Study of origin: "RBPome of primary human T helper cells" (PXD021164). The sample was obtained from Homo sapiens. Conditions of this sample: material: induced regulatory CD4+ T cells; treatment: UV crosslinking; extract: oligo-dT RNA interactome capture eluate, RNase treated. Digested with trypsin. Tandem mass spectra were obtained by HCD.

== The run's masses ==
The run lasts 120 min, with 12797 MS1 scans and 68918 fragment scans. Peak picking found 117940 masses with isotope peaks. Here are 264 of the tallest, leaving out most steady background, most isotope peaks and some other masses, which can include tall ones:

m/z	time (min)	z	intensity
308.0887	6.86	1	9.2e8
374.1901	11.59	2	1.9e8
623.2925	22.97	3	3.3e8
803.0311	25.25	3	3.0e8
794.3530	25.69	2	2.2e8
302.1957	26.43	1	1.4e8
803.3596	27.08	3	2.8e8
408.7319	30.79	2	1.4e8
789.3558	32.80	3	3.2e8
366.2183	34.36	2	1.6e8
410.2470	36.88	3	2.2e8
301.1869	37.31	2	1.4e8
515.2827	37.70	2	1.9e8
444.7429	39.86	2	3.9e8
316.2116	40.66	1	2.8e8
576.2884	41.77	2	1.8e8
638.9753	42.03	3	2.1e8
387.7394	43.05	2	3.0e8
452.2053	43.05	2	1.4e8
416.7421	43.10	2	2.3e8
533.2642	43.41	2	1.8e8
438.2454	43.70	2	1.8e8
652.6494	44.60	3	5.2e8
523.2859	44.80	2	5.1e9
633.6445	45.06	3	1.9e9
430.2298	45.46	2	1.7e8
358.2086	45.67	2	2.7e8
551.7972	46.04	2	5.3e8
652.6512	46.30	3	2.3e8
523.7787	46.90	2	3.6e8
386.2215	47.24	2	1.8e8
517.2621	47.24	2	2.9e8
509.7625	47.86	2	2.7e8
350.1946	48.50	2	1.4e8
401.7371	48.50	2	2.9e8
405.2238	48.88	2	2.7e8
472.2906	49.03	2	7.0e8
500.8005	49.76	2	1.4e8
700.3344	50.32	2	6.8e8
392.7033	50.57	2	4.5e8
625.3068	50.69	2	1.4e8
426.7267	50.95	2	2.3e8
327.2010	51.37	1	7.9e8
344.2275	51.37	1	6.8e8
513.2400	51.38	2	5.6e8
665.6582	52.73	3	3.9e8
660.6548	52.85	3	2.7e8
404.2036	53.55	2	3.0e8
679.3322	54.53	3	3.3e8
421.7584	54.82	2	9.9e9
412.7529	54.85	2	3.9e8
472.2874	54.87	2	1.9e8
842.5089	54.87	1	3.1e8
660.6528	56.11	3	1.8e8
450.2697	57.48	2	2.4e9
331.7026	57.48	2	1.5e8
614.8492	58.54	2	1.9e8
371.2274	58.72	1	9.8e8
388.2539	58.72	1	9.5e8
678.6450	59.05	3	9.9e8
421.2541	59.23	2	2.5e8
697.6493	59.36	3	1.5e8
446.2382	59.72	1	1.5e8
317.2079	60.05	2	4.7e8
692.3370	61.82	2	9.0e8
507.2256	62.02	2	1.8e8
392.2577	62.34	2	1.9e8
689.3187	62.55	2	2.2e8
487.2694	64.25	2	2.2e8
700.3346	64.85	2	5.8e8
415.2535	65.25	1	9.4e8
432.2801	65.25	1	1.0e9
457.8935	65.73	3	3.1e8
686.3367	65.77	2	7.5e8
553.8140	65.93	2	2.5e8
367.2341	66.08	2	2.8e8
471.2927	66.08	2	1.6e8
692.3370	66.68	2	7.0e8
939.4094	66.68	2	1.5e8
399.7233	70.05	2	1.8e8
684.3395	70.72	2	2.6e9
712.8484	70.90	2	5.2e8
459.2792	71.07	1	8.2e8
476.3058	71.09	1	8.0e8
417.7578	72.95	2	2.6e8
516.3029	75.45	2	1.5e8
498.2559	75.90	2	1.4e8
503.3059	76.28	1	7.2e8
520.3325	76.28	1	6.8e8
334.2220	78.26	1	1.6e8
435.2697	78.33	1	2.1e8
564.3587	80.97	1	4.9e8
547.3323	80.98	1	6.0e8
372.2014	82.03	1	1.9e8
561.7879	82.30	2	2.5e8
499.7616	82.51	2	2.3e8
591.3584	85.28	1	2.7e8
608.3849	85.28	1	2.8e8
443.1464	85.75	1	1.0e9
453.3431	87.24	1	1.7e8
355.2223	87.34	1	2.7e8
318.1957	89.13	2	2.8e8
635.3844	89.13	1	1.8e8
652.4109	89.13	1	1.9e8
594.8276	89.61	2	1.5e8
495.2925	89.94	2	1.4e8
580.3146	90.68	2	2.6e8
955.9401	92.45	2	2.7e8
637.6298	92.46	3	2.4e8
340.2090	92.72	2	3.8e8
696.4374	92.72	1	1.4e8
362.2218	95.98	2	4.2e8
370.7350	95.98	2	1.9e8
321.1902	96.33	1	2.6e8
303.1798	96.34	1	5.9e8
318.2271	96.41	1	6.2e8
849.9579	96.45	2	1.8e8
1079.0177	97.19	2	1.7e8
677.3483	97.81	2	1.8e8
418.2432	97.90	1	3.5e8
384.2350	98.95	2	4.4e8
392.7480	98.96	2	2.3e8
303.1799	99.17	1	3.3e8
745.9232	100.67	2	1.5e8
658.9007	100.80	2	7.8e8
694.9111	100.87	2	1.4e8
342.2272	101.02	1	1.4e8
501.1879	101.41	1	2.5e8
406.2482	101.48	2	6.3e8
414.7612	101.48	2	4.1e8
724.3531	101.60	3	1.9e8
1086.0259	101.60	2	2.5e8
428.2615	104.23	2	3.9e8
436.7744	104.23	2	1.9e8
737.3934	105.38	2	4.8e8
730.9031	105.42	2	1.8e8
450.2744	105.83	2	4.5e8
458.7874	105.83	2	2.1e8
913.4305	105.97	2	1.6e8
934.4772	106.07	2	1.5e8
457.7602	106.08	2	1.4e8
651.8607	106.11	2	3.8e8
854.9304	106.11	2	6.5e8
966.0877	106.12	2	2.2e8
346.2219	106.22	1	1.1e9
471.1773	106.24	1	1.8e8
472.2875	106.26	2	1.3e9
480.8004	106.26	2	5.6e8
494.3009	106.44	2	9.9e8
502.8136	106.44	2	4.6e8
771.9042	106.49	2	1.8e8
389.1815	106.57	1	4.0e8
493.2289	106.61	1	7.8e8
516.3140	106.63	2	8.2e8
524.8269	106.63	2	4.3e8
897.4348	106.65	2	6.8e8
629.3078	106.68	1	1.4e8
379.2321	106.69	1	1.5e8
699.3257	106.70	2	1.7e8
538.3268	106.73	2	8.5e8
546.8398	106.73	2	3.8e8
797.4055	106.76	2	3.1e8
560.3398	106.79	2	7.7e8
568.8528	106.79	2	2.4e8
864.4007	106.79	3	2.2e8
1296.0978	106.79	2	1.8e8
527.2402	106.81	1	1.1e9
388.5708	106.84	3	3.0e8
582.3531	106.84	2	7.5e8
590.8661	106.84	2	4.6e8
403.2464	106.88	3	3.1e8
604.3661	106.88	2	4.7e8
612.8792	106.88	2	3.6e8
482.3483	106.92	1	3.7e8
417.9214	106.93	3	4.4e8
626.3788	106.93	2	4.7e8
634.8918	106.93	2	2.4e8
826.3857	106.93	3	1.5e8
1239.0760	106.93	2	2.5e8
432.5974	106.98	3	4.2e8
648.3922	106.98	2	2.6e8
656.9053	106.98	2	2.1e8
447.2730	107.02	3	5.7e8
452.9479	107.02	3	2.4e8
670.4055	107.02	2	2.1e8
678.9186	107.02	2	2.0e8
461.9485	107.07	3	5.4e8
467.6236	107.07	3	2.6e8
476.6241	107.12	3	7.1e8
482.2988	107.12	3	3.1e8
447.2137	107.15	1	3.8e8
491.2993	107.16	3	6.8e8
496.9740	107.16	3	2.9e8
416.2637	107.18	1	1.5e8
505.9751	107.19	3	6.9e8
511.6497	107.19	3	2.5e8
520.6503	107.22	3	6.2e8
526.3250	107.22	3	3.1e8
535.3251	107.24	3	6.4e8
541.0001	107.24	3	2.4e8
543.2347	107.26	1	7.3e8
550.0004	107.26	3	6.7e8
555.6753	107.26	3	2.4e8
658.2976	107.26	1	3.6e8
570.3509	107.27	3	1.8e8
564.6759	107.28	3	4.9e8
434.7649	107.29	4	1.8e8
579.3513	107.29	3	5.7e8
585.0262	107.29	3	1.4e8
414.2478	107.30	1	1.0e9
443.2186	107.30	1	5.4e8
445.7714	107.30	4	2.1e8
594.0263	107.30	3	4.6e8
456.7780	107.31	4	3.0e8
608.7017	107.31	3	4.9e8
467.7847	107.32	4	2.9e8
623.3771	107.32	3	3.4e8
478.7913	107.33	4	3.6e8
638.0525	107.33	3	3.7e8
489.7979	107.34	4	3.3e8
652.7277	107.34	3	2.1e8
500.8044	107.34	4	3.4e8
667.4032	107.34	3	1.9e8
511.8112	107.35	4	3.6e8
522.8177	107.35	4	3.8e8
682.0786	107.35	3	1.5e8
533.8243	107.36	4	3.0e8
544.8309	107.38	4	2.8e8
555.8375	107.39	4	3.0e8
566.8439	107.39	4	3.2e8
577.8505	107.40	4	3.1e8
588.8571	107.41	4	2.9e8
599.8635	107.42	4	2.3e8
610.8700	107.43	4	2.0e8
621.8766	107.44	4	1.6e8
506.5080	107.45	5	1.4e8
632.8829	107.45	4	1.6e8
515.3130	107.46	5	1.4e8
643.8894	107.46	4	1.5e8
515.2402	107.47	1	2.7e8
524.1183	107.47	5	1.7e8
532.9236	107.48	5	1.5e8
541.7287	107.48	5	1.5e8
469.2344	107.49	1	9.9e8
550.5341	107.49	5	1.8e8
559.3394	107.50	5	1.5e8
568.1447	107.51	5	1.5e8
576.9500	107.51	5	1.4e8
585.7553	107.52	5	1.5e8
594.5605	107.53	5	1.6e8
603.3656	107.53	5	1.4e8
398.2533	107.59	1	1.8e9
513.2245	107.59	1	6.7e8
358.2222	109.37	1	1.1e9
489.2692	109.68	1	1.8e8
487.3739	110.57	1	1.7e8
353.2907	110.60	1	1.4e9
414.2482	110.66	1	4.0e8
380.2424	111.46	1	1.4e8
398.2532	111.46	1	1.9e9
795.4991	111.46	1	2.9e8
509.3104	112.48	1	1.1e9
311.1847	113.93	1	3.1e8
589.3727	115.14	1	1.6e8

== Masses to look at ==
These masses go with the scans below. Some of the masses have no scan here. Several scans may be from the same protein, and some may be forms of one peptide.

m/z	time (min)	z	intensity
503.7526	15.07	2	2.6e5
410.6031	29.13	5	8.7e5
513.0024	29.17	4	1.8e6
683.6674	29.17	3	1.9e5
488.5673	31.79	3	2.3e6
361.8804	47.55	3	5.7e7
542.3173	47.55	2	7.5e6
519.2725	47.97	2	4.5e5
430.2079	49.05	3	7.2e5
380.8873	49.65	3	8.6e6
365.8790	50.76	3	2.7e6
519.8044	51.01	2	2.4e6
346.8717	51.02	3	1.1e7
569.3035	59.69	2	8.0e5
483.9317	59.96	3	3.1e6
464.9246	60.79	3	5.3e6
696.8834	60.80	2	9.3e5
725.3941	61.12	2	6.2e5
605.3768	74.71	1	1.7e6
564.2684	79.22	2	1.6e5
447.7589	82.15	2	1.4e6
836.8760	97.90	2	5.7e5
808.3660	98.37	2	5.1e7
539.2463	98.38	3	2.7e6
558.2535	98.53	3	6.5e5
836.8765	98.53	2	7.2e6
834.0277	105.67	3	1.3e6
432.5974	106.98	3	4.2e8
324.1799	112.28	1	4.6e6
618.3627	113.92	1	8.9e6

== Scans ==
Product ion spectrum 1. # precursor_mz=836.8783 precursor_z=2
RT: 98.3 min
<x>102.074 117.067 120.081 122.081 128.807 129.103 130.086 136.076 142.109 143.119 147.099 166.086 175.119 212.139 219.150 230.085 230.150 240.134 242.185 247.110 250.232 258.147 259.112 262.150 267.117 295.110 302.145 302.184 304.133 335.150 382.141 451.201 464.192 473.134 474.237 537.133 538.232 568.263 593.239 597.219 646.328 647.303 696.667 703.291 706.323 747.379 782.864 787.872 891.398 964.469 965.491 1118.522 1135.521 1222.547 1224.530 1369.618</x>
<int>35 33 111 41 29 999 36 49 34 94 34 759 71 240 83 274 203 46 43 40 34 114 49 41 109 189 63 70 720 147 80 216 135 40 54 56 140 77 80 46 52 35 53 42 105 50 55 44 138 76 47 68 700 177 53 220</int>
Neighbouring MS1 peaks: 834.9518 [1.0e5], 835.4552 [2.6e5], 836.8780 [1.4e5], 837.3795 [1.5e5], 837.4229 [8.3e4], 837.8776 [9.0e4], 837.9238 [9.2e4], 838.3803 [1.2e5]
Match: [+57.0215]-VM[+15.9949]FSPFGQIEEC[+57.0215]R
Match confidence: 90%
Protein: CUGBP Elav-like family member 2 (CELF2, O95319)
Peaks accounted for: imm F at 120.081, a1 at 129.103, y1 at 175.119, b2-64 at 240.134, int M[+15.9949]F-28 at 267.117, int M[+15.9949]F at 295.110, b2 at 304.133, y2 at 335.150, int M[+15.9949]FS at 382.141, b3 at 451.201, y3 at 464.192, b4-64 at 474.237, b4 at 538.232, y9^2 at 568.263, y4 at 593.239, y5 at 706.323, y7 at 891.398, y9 at 1135.521, y10 at 1222.547, y11 at 1369.618

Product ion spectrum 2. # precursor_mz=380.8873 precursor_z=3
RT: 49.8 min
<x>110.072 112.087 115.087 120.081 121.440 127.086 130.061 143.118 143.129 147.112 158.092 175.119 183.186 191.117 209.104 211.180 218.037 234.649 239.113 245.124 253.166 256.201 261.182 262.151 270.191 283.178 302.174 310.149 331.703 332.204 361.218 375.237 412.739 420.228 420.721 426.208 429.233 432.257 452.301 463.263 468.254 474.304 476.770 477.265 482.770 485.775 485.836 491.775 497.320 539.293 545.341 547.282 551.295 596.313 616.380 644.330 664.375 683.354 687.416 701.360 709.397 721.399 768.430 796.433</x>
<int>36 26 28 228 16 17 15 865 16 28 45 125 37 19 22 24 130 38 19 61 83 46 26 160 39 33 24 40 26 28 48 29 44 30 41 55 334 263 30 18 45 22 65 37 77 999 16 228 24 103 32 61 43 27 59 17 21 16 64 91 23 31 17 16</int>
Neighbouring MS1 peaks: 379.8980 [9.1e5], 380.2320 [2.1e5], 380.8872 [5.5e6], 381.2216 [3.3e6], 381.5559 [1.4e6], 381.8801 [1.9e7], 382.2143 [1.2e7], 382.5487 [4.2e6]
Match: [+57.0215]-ILRGPDGLSR
Match confidence: 90%
Protein: CUGBP Elav-like family member 2 (CELF2, O95319) (or a close relative)
Peaks accounted for: imm R-17 at 112.087, a1 at 143.118, y1-17 at 158.092, y1 at 175.119, y2-17 at 245.124, a2 at 256.201, y2 at 262.151, int LR at 270.191, y3 at 375.237, y8-18^2 at 420.228, y8-17^2 at 420.721, int RGPD at 426.208, y8^2 at 429.233, y4 at 432.257, y9-18^2 at 476.770, y9-17^2 at 477.265, y9^2 at 485.775, b4 at 497.320, y5 at 547.282, y7 at 701.360, b6 at 709.397

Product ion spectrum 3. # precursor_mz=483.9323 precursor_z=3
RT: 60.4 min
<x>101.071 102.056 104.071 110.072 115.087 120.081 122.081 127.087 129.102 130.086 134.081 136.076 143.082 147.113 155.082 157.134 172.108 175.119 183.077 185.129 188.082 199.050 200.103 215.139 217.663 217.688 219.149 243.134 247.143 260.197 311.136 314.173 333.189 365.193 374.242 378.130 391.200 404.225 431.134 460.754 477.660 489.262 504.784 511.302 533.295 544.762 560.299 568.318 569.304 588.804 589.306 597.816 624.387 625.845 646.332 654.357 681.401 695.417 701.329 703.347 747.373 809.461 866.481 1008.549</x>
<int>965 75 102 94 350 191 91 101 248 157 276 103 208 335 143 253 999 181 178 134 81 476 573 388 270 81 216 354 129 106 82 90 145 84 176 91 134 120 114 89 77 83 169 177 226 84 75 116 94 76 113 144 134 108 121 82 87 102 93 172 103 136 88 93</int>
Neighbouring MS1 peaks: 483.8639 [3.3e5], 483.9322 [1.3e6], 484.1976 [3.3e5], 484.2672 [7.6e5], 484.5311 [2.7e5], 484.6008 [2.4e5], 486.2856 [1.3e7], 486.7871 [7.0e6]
Match: [+57.0215]-AALEAQNALHNIK
Match confidence: 55%
Other candidates: AALE[+57.0215]AQNALHNIK, probability 10%; anything else, probability 35%
Same sequence; the site is what is uncertain.
Protein: CUGBP Elav-like family member 2 (CELF2, O95319), if the peptide is right
Fragments explained for the leading candidate: a1 at 101.071, imm E at 102.056, imm H at 110.072, y1-18 at 129.102, y1-17 at 130.086, y1 at 147.113, a2 at 172.108, b2 at 200.103, y2 at 260.197, int ALE at 314.173, int LHN at 365.193, y3 at 374.242, y8-17^2 at 460.754, y9^2 at 504.784, y4 at 511.302, y10-18^2 at 560.299, y10^2 at 569.304, y5 at 624.387, y11^2 at 625.845, y6 at 695.417, y7 at 809.461, y9 at 1008.549

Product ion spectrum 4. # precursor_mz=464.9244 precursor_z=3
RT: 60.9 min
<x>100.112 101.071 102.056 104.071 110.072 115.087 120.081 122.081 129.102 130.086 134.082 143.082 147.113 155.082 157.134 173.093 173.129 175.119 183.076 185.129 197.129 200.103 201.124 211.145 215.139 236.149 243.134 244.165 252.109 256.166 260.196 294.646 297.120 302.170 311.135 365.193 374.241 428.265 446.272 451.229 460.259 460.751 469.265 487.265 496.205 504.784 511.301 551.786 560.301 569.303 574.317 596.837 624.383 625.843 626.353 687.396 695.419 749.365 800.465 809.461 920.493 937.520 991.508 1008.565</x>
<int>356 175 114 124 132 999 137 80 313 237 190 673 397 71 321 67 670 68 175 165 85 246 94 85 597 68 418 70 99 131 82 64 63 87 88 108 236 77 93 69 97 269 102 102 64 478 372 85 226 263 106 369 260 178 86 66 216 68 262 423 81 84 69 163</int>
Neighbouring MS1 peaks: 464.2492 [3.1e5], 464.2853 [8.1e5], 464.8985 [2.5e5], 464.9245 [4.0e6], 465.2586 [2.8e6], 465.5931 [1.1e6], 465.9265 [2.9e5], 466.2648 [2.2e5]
Match: AALEAQNALHNIK
Match confidence: 99%
Protein: CUGBP Elav-like family member 2 (CELF2, O95319)
Peaks accounted for: imm Q at 101.071, imm E at 102.056, imm H at 110.072, a2 at 115.087, y1-18 at 129.102, y1-17 at 130.086, b2 at 143.082, y1 at 147.113, int AL-28 at 157.134, int AL at 185.129, int AQ at 200.103, int LE-28 at 215.139, int LE at 243.134, int HN at 252.109, b3 at 256.166, y2 at 260.196, int LHN at 365.193, y3 at 374.241, y8-17^2 at 460.751, y8^2 at 469.265, y9^2 at 504.784, y4 at 511.301, y10-18^2 at 560.301, y10^2 at 569.303, y5 at 624.383, y11^2 at 625.843, y6 at 695.419, y7 at 809.461, y8-17 at 920.493, y8 at 937.520, y9 at 1008.565

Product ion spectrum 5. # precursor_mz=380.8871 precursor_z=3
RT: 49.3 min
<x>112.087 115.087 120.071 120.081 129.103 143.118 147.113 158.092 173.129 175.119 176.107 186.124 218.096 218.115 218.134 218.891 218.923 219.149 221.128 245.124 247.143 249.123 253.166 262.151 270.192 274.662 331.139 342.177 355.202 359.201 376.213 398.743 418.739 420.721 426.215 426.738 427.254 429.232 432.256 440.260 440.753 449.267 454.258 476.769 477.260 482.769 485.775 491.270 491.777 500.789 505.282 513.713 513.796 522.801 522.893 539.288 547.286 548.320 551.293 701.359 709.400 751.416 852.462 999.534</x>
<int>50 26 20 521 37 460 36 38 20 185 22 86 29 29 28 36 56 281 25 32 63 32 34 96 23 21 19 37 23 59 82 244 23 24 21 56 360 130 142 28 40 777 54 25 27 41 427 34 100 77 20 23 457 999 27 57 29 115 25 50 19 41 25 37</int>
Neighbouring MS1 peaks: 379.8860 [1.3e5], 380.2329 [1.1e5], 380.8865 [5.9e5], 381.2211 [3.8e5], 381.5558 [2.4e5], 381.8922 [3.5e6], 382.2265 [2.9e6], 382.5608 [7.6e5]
Same precursor as scan 2. Recurring here: that scan's b6, y1, y2, y4, y5, y7, y8^2 and y9^2.
Match: [+57.0215]-ILRGPDGLSR
Match confidence: 75%
Other candidates: anything else, probability 25%
Protein: CUGBP Elav-like family member 2 (CELF2, O95319) (or a close relative), if the peptide is right
Peaks accounted for: imm R-17 at 112.087, a1 at 143.118, y1-17 at 158.092, y1 at 175.119, y2-17 at 245.124, y2 at 262.151, y7-18^2 at 342.177, b6^2 at 355.202, y8-17^2 at 420.721, y8^2 at 429.232, y4 at 432.256, b8^2 at 440.260, y9-18^2 at 476.769, y9-17^2 at 477.260, y9^2 at 485.775, y5 at 547.286, y7 at 701.359, b6 at 709.400

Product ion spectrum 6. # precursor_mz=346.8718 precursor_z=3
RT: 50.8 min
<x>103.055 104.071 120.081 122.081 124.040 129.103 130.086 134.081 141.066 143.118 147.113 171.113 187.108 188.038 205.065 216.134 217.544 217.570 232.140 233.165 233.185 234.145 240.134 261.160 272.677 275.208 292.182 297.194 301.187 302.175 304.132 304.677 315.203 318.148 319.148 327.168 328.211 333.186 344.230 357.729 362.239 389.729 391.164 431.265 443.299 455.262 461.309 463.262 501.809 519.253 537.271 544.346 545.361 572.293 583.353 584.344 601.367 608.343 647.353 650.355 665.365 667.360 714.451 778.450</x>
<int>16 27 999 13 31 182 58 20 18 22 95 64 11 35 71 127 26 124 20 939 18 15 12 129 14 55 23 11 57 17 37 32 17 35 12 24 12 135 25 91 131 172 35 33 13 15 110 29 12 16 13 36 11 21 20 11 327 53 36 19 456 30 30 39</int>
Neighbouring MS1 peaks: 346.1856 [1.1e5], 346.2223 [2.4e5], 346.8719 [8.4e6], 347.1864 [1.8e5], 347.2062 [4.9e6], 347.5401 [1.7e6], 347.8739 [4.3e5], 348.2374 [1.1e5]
Match: LFIGM[+15.9949]VSKK
Match confidence: 99%
Protein: CUGBP Elav-like family member 2 (CELF2, O95319)
Peaks accounted for: imm F at 120.081, y1-18 at 129.103, y1-17 at 130.086, int IG-28 at 143.118, y1 at 147.113, int IG at 171.113, int VS at 187.108, int GM[+15.9949] at 205.065, int SK at 216.134, a2 at 233.165, b2 at 261.160, y5-64^2 at 272.677, y2 at 275.208, int VSK-18 at 297.194, y6-64^2 at 301.187, int GM[+15.9949]V at 304.132, y5^2 at 304.677, int VSK at 315.203, int IGM[+15.9949] at 318.148, y6^2 at 333.186, y3-18 at 344.230, y7-64^2 at 357.729, y3 at 362.239, y7^2 at 389.729, int GM[+15.9949]VS at 391.164, b4 at 431.265, y4-18 at 443.299, y4 at 461.309, y8^2 at 463.262, y5-64 at 544.346, y6-64 at 601.367, y5 at 608.343, y6-18 at 647.353, y6 at 665.365, y7-64 at 714.451, y7 at 778.450

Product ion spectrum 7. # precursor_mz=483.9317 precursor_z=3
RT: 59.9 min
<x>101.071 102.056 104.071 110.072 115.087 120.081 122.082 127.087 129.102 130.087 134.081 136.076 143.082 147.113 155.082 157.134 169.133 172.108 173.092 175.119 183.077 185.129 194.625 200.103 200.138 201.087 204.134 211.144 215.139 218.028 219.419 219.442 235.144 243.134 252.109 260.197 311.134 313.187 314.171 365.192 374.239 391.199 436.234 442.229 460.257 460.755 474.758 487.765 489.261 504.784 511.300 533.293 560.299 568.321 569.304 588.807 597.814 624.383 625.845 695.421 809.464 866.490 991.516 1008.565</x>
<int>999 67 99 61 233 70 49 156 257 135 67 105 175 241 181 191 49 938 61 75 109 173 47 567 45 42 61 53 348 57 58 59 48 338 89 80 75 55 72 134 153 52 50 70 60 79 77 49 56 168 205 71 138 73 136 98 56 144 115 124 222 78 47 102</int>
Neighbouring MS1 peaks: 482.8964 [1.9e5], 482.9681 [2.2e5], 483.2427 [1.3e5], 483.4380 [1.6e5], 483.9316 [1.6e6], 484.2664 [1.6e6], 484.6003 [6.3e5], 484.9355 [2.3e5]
Relative to scan 4, the neutral mass is about 57.02 Da heavier. The peaks in common include that scan's y4, y5, y6, y7, y9, y9^2, y10^2 and y11^2. Moved by the same mass: that scan's b2 to 200.103, b3 to 313.187.
Match: [+57.0215]-AALEAQNALHNIK
Match confidence: 70%
Other candidates: anything else, probability 30%
Protein: CUGBP Elav-like family member 2 (CELF2, O95319), if the peptide is right
Peaks accounted for: a1 at 101.071, imm E at 102.056, imm H at 110.072, y1-18 at 129.102, y1-17 at 130.087, y1 at 147.113, int AL-28 at 157.134, a2 at 172.108, int EA-28 at 173.092, int EA-18 at 183.077, int AL at 185.129, b2 at 200.103, int EA at 201.087, int LE-28 at 215.139, int LE at 243.134, int HN at 252.109, y2 at 260.197, b3 at 313.187, int ALE at 314.171, int LHN at 365.192, y3 at 374.239, int NALH at 436.234, b4 at 442.229, y8-17^2 at 460.755, y9^2 at 504.784, y4 at 511.300, y10-18^2 at 560.299, y10^2 at 569.304, y5 at 624.383, y11^2 at 625.845, y6 at 695.421, y7 at 809.464, y9 at 1008.565

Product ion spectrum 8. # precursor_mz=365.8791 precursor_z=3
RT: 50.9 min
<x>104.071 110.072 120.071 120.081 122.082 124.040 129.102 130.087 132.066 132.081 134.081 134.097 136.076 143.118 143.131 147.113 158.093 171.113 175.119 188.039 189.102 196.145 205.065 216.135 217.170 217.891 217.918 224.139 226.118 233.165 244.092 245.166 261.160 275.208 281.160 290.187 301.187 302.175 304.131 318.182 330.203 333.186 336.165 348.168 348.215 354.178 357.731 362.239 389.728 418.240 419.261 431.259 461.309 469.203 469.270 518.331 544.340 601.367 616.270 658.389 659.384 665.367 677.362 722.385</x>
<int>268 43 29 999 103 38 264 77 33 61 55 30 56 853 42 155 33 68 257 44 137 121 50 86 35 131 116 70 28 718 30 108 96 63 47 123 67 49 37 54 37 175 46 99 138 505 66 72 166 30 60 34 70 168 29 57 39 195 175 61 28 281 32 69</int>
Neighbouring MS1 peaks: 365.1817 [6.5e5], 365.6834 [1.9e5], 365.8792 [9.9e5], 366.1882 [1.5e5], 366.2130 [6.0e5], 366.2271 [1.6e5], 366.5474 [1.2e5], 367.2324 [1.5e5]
Match: none found

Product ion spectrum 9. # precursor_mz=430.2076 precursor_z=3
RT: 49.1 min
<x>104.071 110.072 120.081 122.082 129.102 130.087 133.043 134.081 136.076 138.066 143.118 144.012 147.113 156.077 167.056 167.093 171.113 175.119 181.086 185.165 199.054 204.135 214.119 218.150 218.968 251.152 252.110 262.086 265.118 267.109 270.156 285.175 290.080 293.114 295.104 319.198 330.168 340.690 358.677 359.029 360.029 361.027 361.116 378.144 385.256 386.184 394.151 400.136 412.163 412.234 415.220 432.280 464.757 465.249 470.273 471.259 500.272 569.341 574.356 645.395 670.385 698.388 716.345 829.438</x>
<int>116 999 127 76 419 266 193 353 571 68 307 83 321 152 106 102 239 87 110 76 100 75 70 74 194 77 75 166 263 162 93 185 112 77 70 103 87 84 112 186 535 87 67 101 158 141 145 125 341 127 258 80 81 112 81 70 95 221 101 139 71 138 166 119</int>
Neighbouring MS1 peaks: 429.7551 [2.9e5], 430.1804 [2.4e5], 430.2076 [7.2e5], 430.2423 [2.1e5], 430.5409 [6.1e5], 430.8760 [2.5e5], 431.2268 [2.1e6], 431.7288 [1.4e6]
Match: C[+57.0215]EAVIGH[+57.0215]FNGK
Match confidence: 90%
Protein: RNA-binding motif, single-stranded-interacting protein 1 (RBMS1, P29558)
Peaks accounted for: imm H at 110.072, imm F at 120.081, y1-18 at 129.102, y1-17 at 130.087, a1 at 133.043, y1 at 147.113, y2 at 204.135, a2 at 262.086, b2 at 290.080, y5^2 at 330.168, y6^2 at 358.677, b3 at 361.116, y7^2 at 415.220, y8^2 at 464.757, y4 at 465.249, y9^2 at 500.272, y6 at 716.345, y7 at 829.438

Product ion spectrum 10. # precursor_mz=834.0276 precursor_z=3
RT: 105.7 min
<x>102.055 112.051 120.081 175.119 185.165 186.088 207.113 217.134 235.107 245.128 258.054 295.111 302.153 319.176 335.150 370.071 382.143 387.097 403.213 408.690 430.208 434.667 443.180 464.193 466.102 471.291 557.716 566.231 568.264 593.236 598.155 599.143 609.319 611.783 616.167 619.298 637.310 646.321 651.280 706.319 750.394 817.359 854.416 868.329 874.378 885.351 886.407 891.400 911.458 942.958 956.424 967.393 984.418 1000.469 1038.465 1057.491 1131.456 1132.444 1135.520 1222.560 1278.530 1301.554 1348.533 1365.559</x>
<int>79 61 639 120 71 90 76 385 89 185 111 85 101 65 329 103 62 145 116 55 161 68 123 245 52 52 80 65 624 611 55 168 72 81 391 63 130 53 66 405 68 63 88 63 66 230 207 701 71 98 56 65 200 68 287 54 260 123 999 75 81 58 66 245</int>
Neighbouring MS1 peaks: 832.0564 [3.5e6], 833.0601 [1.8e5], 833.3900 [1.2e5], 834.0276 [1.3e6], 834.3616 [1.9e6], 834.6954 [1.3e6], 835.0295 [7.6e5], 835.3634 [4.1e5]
Relative to scan 1, this peptide measures about 827.32 Da heavier. The peaks in common include scan 1's y2, y3, y4, y5, y7, y9, y9^2 and y10. Moved by the same mass: that scan's b2 to 1131.456 (b9 here), b3 to 1278.530 (b10 here), b4 to 1365.559 (b11 here).
Match: C[+57.0215]N[-17.0265]ENDIRVM[+15.9949]FSPFGQIEEC[+57.0215]R
Match confidence: 75%
Other candidates: anything else, probability 25%
Protein: CUGBP Elav-like family member 2 (CELF2, O95319), if the peptide is right
Peaks accounted for: imm E at 102.055, imm F at 120.081, y1 at 175.119, int GQ at 186.088, int FS-28 at 207.113, int PF-28 at 217.134, int FS at 235.107, int PF at 245.128, b2 at 258.054, int M[+15.9949]F at 295.111, y2 at 335.150, b3-17 at 370.071, int M[+15.9949]FS at 382.143, b3 at 387.097, int RVM[+15.9949] at 403.213, y6-18^2 at 408.690, int PFGQ at 430.208, b7-17^2 at 434.667, b7^2 at 443.180, y3 at 464.193, b9-17^2 at 557.716, b9^2 at 566.231, y9^2 at 568.264, y4 at 593.236, b5-18 at 598.155, b5-17 at 599.143, y10^2 at 611.783, b5 at 616.167, y5 at 706.319, y6-17 at 817.359, y14-64^2 at 854.416, b7-17 at 868.329, y7-17 at 874.378, b7 at 885.351, y14^2 at 886.407, y7 at 891.400, y15^2 at 942.958, a8 at 956.424, b8-17 at 967.393, b8 at 984.418, y16^2 at 1000.469, y8 at 1038.465, y17^2 at 1057.491, b9 at 1131.456, y9 at 1135.520, y10 at 1222.560, b10 at 1278.530, b11-64 at 1301.554, b11-17 at 1348.533, b11 at 1365.559

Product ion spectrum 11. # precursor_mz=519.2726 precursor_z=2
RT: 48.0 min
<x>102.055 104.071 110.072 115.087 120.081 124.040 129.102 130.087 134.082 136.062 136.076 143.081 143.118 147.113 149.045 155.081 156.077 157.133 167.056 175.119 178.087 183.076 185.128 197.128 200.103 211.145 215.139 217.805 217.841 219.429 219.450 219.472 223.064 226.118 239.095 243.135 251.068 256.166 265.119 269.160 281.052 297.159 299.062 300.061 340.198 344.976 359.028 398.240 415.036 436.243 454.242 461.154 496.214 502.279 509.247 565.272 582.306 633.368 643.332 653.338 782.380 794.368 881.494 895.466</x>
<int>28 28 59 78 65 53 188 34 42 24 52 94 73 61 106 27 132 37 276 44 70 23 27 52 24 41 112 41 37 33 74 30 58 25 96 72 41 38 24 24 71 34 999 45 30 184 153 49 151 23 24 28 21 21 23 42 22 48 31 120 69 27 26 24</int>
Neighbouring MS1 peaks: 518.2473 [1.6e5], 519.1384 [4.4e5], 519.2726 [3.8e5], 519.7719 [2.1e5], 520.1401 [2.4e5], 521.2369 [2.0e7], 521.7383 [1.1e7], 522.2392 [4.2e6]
Relative to scan 4, the neutral mass is about 355.22 Da lighter. Recurring here: that scan's b2 and b3. Shifted by that mass: that scan's y4 to 156.077 (y1 here), y5 to 269.160 (y2 here), y6 to 340.198 (y3 here), y7 to 454.242 (y4 here), y9 to 653.338 (y6 here).
Match: AALEAQNALH
Match confidence: 99%
Protein: CUGBP Elav-like family member 2 (CELF2, O95319) (or a close relative)
Peaks accounted for: imm E at 102.055, imm H at 110.072, a2 at 115.087, b2 at 143.081, y1 at 156.077, b3 at 256.166, y2 at 269.160, y3 at 340.198, y4 at 454.242, y5-17 at 565.272, y6 at 653.338, y7 at 782.380, y8 at 895.466

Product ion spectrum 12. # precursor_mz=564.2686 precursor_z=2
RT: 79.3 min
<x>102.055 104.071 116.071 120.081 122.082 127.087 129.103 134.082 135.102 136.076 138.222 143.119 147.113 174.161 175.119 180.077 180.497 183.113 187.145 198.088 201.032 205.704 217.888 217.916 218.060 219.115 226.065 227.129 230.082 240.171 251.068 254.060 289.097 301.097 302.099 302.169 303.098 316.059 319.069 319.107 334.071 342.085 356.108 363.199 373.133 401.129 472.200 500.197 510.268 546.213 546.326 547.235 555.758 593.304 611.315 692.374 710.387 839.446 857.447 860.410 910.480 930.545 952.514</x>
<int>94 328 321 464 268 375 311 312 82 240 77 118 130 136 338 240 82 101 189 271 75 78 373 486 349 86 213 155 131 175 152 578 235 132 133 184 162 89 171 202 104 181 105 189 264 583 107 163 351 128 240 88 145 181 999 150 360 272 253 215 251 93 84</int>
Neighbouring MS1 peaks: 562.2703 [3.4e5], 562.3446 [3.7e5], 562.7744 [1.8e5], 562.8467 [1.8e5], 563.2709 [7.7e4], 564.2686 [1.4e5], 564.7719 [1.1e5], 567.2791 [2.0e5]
Match: no reliable match

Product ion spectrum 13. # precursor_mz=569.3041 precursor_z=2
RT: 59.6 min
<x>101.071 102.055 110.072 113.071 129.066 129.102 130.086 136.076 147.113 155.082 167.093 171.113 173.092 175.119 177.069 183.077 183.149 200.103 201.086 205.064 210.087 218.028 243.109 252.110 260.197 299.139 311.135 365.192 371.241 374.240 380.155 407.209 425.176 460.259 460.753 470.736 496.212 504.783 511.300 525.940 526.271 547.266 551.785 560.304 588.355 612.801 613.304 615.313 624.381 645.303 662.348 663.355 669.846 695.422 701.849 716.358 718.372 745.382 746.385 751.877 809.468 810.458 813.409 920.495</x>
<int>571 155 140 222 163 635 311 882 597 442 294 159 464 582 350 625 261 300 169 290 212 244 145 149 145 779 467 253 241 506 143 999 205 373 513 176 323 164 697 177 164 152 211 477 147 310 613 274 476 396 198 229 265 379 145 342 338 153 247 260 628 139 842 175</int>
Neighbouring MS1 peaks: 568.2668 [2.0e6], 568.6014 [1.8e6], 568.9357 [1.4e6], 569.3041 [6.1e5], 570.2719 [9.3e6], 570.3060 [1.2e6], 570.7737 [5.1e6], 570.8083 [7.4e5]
Against scan 4, this peptide measures about 255.16 Da lighter. The peaks in common include scan 4's y1, y2, y3, y4, y5, y6, y7 and y9^2.
Match: EAQNALHNIK
Match confidence: 99%
Protein: CUGBP Elav-like family member 2 (CELF2, O95319)
Peaks accounted for: imm Q at 101.071, a1 at 102.055, imm H at 110.072, y1-18 at 129.102, y1-17 at 130.086, y1 at 147.113, a2 at 173.092, b2-18 at 183.077, b2 at 201.086, y2 at 260.197, b3-18 at 311.135, int LHN at 365.192, y3 at 374.240, b4-18 at 425.176, y8-17^2 at 460.753, b5-18 at 496.212, y9^2 at 504.783, y4 at 511.300, prec-18^2 at 560.304, y5 at 624.381, y6 at 695.422, y7 at 809.468, y8-17 at 920.495

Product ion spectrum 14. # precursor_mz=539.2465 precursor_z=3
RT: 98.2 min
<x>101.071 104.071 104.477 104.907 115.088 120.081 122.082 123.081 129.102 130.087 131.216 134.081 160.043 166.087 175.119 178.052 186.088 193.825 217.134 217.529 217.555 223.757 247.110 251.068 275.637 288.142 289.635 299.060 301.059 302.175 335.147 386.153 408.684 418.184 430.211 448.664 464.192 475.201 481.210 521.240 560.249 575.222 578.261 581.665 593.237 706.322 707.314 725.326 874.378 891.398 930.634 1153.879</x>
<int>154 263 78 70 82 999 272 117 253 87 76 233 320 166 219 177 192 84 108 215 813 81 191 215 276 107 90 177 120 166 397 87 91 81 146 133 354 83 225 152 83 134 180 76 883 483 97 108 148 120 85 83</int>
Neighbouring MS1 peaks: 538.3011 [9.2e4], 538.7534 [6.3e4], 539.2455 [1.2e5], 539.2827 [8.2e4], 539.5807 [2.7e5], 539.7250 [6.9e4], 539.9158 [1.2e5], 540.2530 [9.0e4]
Compared with scan 1, this peptide measures about 57.02 Da lighter. Recurring here: that scan's y1, y2, y3, y4, y5 and y7. Shifted by that mass: that scan's b2 to 247.110, b4 to 481.210.
Match: VM[+15.9949]FSPFGQIEEC[+57.0215]R
Match confidence: 99%
Protein: CUGBP Elav-like family member 2 (CELF2, O95319)
Peaks accounted for: imm Q at 101.071, imm F at 120.081, y1 at 175.119, int GQ at 186.088, b2 at 247.110, y2 at 335.147, y6-18^2 at 408.684, int PFGQ at 430.211, y3 at 464.192, b4 at 481.210, b5-18 at 560.249, y4-18 at 575.222, b5 at 578.261, y4 at 593.237, y5 at 706.322, b6-18 at 707.314, b6 at 725.326, y7-17 at 874.378, y7 at 891.398

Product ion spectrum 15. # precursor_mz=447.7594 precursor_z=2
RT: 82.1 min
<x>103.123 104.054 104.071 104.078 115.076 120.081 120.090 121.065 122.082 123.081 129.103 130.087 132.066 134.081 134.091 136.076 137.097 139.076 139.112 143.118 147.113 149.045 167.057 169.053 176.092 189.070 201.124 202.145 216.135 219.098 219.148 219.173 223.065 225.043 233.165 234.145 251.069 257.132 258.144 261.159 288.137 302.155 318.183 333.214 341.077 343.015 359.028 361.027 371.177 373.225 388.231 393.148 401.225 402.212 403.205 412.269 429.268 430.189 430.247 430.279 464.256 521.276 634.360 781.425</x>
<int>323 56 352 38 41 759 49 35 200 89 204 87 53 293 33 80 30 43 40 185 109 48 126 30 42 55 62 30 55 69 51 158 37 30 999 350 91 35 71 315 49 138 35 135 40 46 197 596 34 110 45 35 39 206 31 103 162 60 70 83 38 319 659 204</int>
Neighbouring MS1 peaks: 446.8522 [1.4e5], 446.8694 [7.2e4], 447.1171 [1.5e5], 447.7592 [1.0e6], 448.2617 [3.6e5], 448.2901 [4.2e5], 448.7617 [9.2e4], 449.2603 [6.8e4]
Relative to scan 6, this peptide measures about 144.09 Da lighter. Shared peaks include that scan's b2 and y1. Moved by the same mass: scan 6's y5 to 464.256 (y4 here), y6 to 521.276 (y5 here), y7 to 634.360 (y6 here).
Match: LFIGMVSK
Match confidence: 99%
Protein: CUGBP Elav-like family member 2 (CELF2, O95319)
Peaks accounted for: imm M at 104.054, imm F at 120.081, y1-18 at 129.103, y1-17 at 130.087, y1 at 147.113, int GM at 189.070, y2-18 at 216.135, a2 at 233.165, y2 at 234.145, b2 at 261.159, int GMV at 288.137, int IGM at 302.155, int FIG at 318.183, y3 at 333.214, int IGMV at 401.225, y4 at 464.256, y5 at 521.276, y6 at 634.360, y7 at 781.425

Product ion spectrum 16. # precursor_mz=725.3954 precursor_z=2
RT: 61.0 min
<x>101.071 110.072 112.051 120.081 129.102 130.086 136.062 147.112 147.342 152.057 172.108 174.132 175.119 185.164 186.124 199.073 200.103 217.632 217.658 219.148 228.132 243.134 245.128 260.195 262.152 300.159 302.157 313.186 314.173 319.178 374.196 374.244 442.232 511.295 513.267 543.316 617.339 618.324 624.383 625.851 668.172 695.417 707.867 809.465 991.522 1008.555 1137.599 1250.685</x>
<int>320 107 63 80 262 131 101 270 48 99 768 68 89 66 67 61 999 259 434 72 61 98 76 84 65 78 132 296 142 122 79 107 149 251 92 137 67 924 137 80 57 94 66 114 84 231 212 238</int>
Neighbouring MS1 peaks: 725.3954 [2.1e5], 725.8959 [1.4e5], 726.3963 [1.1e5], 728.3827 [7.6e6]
Against scan 4, the neutral mass is about 57.02 Da heavier. Recurring here: scan 4's y2, y3, y4, y5, y6, y7, y9 and y11^2. Shifted by that mass: that scan's b2 to 200.103, b3 to 313.186.
Match: [+57.0215]-AALEAQNALHNIK
Match confidence: 75%
Other candidates: anything else, probability 25%
Protein: CUGBP Elav-like family member 2 (CELF2, O95319), if the peptide is right
Peaks accounted for: a1 at 101.071, imm H at 110.072, y1-18 at 129.102, y1-17 at 130.086, y1 at 147.112, a2 at 172.108, b2 at 200.103, int NI at 228.132, int LE at 243.134, y2 at 260.195, b3 at 313.186, int ALE at 314.173, y3 at 374.244, b4 at 442.232, y4 at 511.295, b5 at 513.267, y11-17^2 at 617.339, y5 at 624.383, y11^2 at 625.851, y6 at 695.417, y7 at 809.465, y9-17 at 991.522, y9 at 1008.555, y10 at 1137.599, y11 at 1250.685

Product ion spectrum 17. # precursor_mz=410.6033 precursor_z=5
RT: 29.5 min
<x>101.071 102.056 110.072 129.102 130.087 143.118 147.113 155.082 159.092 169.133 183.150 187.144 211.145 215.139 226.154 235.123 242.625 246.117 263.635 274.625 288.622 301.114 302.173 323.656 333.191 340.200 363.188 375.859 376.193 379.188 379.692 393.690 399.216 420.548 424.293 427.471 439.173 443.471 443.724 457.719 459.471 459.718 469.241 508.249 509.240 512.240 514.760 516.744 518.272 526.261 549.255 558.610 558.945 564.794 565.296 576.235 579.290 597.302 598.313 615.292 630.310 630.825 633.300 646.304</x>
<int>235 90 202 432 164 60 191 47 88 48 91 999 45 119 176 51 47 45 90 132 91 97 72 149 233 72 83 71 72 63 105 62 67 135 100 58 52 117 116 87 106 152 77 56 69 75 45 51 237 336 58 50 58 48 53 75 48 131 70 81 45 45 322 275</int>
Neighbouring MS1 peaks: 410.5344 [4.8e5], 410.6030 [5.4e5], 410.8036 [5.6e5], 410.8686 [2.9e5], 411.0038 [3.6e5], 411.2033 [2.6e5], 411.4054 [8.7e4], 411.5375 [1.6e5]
Match: TLPGM[+15.9949]HHPIQM[+15.9949]KPADSEK
Match confidence: 90%
Protein: CUGBP Elav-like family member 2 (CELF2, O95319)
Peaks accounted for: imm Q at 101.071, imm E at 102.056, imm H at 110.072, y1-18 at 129.102, y1-17 at 130.087, y1 at 147.113, a2 at 187.144, b2 at 215.139, y6^2 at 323.656, y3 at 363.188, y7-17^2 at 379.188, y11^3 at 420.548, int PGM[+15.9949]H at 439.173, y5 at 549.255, int PGM[+15.9949]HH at 576.235, y6 at 646.304

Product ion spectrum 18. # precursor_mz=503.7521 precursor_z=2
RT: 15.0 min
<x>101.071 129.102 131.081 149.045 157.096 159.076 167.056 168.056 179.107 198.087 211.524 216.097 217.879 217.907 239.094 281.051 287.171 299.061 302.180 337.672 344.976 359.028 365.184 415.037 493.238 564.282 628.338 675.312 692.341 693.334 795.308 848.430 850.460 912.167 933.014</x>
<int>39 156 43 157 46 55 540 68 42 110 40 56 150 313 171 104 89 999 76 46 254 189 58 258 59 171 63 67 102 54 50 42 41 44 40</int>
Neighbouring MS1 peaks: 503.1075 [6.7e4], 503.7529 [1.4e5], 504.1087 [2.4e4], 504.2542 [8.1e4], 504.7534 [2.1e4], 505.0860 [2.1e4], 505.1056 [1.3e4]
Match: ASGVQAQM[+15.9949]AK
Match confidence: 99%
Protein: RNA-binding motif, single-stranded-interacting protein 1 (RBMS1, P29558) (or a close relative)
Peaks accounted for: imm Q at 101.071, y1-18 at 129.102, a2 at 131.081, b2 at 159.076, b3-18 at 198.087, b3 at 216.097, y3 at 365.184, y4 at 493.238, y5 at 564.282, y6-64 at 628.338, y6-17 at 675.312, y6 at 692.341, y8 at 848.430

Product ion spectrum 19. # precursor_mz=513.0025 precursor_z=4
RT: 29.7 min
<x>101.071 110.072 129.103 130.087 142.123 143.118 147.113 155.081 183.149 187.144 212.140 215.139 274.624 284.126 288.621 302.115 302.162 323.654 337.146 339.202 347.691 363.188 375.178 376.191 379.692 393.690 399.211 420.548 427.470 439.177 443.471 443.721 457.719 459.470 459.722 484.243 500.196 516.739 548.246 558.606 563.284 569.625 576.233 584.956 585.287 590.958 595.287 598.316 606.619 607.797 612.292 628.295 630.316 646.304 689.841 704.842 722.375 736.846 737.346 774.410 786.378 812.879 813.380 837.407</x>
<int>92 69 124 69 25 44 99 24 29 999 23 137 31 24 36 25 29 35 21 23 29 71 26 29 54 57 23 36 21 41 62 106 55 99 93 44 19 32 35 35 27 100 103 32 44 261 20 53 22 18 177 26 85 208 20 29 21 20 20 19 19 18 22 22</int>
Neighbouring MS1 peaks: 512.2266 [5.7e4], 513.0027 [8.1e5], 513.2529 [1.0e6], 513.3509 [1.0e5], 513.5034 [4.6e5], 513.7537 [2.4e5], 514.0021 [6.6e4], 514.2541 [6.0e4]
The same neutral mass as scan 17, at another charge and at about the same time. The peaks in common include that scan's b2, y1, y3, y6, y6^2 and y11^3.
Match: TLPGM[+15.9949]HHPIQM[+15.9949]KPADSEK
Match confidence: 90%
Protein: CUGBP Elav-like family member 2 (CELF2, O95319)
Peaks accounted for: imm Q at 101.071, imm H at 110.072, y1-18 at 129.103, y1-17 at 130.087, y1 at 147.113, int PG at 155.081, a2 at 187.144, b2 at 215.139, int PAD at 284.126, int PGM[+15.9949] at 302.115, y6^2 at 323.654, int PIQ at 339.202, y3 at 363.188, y11^3 at 420.548, int PGM[+15.9949]H at 439.177, y16^4 at 459.470, y16^4 13C at 459.722, int PADSE at 500.196, y9-17^2 at 516.739, int PGM[+15.9949]HH at 576.233, y11-64^2 at 598.316, y16^3 at 612.292, y6-18 at 628.295, y11^2 at 630.316, y6 at 646.304, y12-18^2 at 689.841

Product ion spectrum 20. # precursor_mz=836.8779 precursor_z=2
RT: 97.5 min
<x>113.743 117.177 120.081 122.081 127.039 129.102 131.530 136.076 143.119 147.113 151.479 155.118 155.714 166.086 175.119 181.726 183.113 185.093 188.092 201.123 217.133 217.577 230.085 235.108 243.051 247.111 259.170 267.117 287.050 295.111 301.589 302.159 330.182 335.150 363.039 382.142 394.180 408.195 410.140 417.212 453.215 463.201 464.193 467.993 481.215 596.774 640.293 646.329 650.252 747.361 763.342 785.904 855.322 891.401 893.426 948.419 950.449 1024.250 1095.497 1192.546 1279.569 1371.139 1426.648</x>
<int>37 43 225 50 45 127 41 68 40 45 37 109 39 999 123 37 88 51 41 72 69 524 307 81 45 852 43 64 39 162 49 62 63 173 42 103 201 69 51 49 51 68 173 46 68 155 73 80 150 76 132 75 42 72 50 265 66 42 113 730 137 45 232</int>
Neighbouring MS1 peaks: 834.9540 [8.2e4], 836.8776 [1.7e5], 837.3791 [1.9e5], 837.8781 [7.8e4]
The same precursor as scan 1. A modification may sit on another residue here, which would move the fragments between the two sites. Recurring here: that scan's y1, y2 and y3.
Match: VM[+15.9949]FSPFGQIE[+57.0215]EC[+57.0215]R
Match confidence: 75%
Other candidates: anything else, probability 25%
Protein: CUGBP Elav-like family member 2 (CELF2, O95319), if the peptide is right
Peaks accounted for: imm F at 120.081, y1 at 175.119, b2-64 at 183.113, int SP at 185.093, int FS at 235.108, b2 at 247.111, int M[+15.9949]F-28 at 267.117, int M[+15.9949]F at 295.111, b3-64 at 330.182, y2 at 335.150, int M[+15.9949]FS at 382.142, b3 at 394.180, b4-64 at 417.212, a4 at 453.215, b4-18 at 463.201, y3 at 464.193, b4 at 481.215, y9^2 at 596.774, y10^2 at 640.293, y4 at 650.252, y5 at 763.342, y6 at 891.401, y7 at 948.419, y8 at 1095.497, y9 at 1192.546, y10 at 1279.569, y11 at 1426.648

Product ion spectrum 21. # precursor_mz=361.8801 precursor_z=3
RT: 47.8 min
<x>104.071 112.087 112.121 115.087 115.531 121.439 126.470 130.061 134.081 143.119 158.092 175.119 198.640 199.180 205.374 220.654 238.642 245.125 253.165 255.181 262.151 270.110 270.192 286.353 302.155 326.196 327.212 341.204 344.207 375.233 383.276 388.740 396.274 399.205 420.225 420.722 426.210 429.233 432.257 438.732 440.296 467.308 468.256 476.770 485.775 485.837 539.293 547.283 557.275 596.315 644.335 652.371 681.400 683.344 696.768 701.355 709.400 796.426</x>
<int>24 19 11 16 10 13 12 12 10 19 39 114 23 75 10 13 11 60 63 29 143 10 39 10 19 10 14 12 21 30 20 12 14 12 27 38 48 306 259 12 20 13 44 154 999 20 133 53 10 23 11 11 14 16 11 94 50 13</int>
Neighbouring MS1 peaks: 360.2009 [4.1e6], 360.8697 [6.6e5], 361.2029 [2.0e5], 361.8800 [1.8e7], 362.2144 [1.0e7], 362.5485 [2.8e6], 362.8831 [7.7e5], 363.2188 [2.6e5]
Against scan 2, this peptide measures about 57.02 Da lighter. The peaks in common include that scan's y1, y2, y3, y4, y5, y7, y8^2 and y9^2. Moved by the same mass: scan 2's b4 to 440.296, b6 to 652.371.
Match: ILRGPDGLSR
Match confidence: 99%
Protein: CUGBP Elav-like family member 2 (CELF2, O95319) (or a close relative)
Peaks accounted for: imm R-17 at 112.087, y1-17 at 158.092, y1 at 175.119, a2 at 199.180, b4^2 at 220.654, y2-17 at 245.125, y2 at 262.151, int GPD at 270.110, int LR at 270.192, int LRG at 327.212, y3 at 375.233, b3 at 383.276, y8-18^2 at 420.225, y8-17^2 at 420.722, int RGPD at 426.210, y8^2 at 429.233, y4 at 432.257, b4 at 440.296, y9-18^2 at 476.770, y9^2 at 485.775, y5 at 547.283, y6 at 644.335, b6 at 652.371, a7 at 681.400, y7-18 at 683.344, y7 at 701.355, b7 at 709.400

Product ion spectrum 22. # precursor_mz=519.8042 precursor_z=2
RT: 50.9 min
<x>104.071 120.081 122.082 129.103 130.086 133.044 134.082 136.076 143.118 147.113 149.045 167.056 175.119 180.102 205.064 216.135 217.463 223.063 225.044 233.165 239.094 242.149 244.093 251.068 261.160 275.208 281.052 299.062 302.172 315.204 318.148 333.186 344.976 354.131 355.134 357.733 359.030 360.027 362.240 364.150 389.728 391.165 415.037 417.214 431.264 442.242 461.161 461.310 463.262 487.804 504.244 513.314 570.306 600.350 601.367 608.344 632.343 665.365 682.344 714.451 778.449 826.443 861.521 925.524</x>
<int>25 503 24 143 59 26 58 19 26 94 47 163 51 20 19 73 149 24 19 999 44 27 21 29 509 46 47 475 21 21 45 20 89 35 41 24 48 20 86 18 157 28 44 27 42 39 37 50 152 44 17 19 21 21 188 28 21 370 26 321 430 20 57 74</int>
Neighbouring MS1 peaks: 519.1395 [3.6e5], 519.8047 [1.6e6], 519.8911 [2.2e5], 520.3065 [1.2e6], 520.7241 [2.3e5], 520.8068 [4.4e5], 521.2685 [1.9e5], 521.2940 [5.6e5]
The same neutral mass as scan 6, in a different charge state and at about the same time. Recurring here: that scan's y3, y4, y5, y6, y6^2, y7, y7^2 and y8^2.
Match: LFIGM[+15.9949]VSKK
Match confidence: 99%
Protein: CUGBP Elav-like family member 2 (CELF2, O95319)
Peaks accounted for: imm F at 120.081, y1-18 at 129.103, y1-17 at 130.086, y1 at 147.113, int GM[+15.9949] at 205.064, int SK at 216.135, a2 at 233.165, b2 at 261.160, y2 at 275.208, int VSK at 315.204, int IGM[+15.9949] at 318.148, y6^2 at 333.186, y3 at 362.240, y7^2 at 389.728, int GM[+15.9949]VS at 391.165, int IGM[+15.9949]V at 417.214, b4 at 431.264, y4 at 461.310, y8^2 at 463.262, prec-64^2 at 487.804, y6-64 at 601.367, y5 at 608.344, y6 at 665.365, y7-64 at 714.451, y7 at 778.449, y8-64 at 861.521, y8 at 925.524

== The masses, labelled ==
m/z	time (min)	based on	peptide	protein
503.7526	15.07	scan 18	ASGVQAQM[+15.9949]AK	RBMS1 (or a close relative)
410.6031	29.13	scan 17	TLPGM[+15.9949]HHPIQM[+15.9949]KPADSEK	CELF2
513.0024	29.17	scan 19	TLPGM[+15.9949]HHPIQM[+15.9949]KPADSEK	CELF2
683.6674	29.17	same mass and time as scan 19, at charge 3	TLPGM[+15.9949]HHPIQM[+15.9949]KPADSEK	CELF2
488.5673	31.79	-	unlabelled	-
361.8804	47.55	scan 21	ILRGPDGLSR	CELF2 (or a close relative)
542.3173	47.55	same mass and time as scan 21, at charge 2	ILRGPDGLSR	CELF2 (or a close relative)
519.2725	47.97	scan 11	AALEAQNALH	CELF2 (or a close relative)
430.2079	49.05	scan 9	C[+57.0215]EAVIGH[+57.0215]FNGK	RBMS1
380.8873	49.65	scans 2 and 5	[+57.0215]-ILRGPDGLSR	CELF2 (or a close relative)
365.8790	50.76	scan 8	unlabelled	-
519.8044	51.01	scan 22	LFIGM[+15.9949]VSKK	CELF2
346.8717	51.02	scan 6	LFIGM[+15.9949]VSKK	CELF2
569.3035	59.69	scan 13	EAQNALHNIK	CELF2
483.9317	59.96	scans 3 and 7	[+57.0215]-AALEAQNALHNIK (uncertain)	CELF2, if the peptide is right
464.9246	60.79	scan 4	AALEAQNALHNIK	CELF2
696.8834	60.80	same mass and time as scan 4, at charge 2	AALEAQNALHNIK	CELF2
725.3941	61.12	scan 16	[+57.0215]-AALEAQNALHNIK (uncertain)	CELF2, if the peptide is right
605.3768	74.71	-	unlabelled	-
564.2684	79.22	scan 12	unlabelled	-
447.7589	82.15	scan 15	LFIGMVSK	CELF2
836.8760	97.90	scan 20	VM[+15.9949]FSPFGQIE[+57.0215]EC[+57.0215]R (uncertain)	CELF2, if the peptide is right
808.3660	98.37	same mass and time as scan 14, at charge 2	VM[+15.9949]FSPFGQIEEC[+57.0215]R	CELF2
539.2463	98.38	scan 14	VM[+15.9949]FSPFGQIEEC[+57.0215]R	CELF2
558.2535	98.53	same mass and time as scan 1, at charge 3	[+57.0215]-VM[+15.9949]FSPFGQIEEC[+57.0215]R	CELF2
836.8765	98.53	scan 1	[+57.0215]-VM[+15.9949]FSPFGQIEEC[+57.0215]R	CELF2
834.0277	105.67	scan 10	C[+57.0215]N[-17.0265]ENDIRVM[+15.9949]FSPFGQIEEC[+57.0215]R (uncertain)	CELF2, if the peptide is right
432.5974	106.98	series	likely an ethoxylated polymer, in a series with steps of C2H4O	-
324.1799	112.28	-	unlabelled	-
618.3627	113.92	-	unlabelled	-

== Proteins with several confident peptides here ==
- Scans 1, 2, 4, 6, 11, 13, 14, 15, 17, 19, 21 and 22: 8 peptides of CUGBP Elav-like family member 2 (CELF2, O95319). These scans cover residues 95-125, 134-142 and 150-172 of its 508 residues. 2 of the peptides could also come from a close relative. Scans 3, 5, 7, 10, 16 and 20 may belong here too.
- Scans 9 and 18: 2 peptides of RNA-binding motif, single-stranded-interacting protein 1 (RBMS1, P29558). These scans cover residues 125-134 and 194-204 of its 406 residues. 1 of the peptides could also come from a close relative.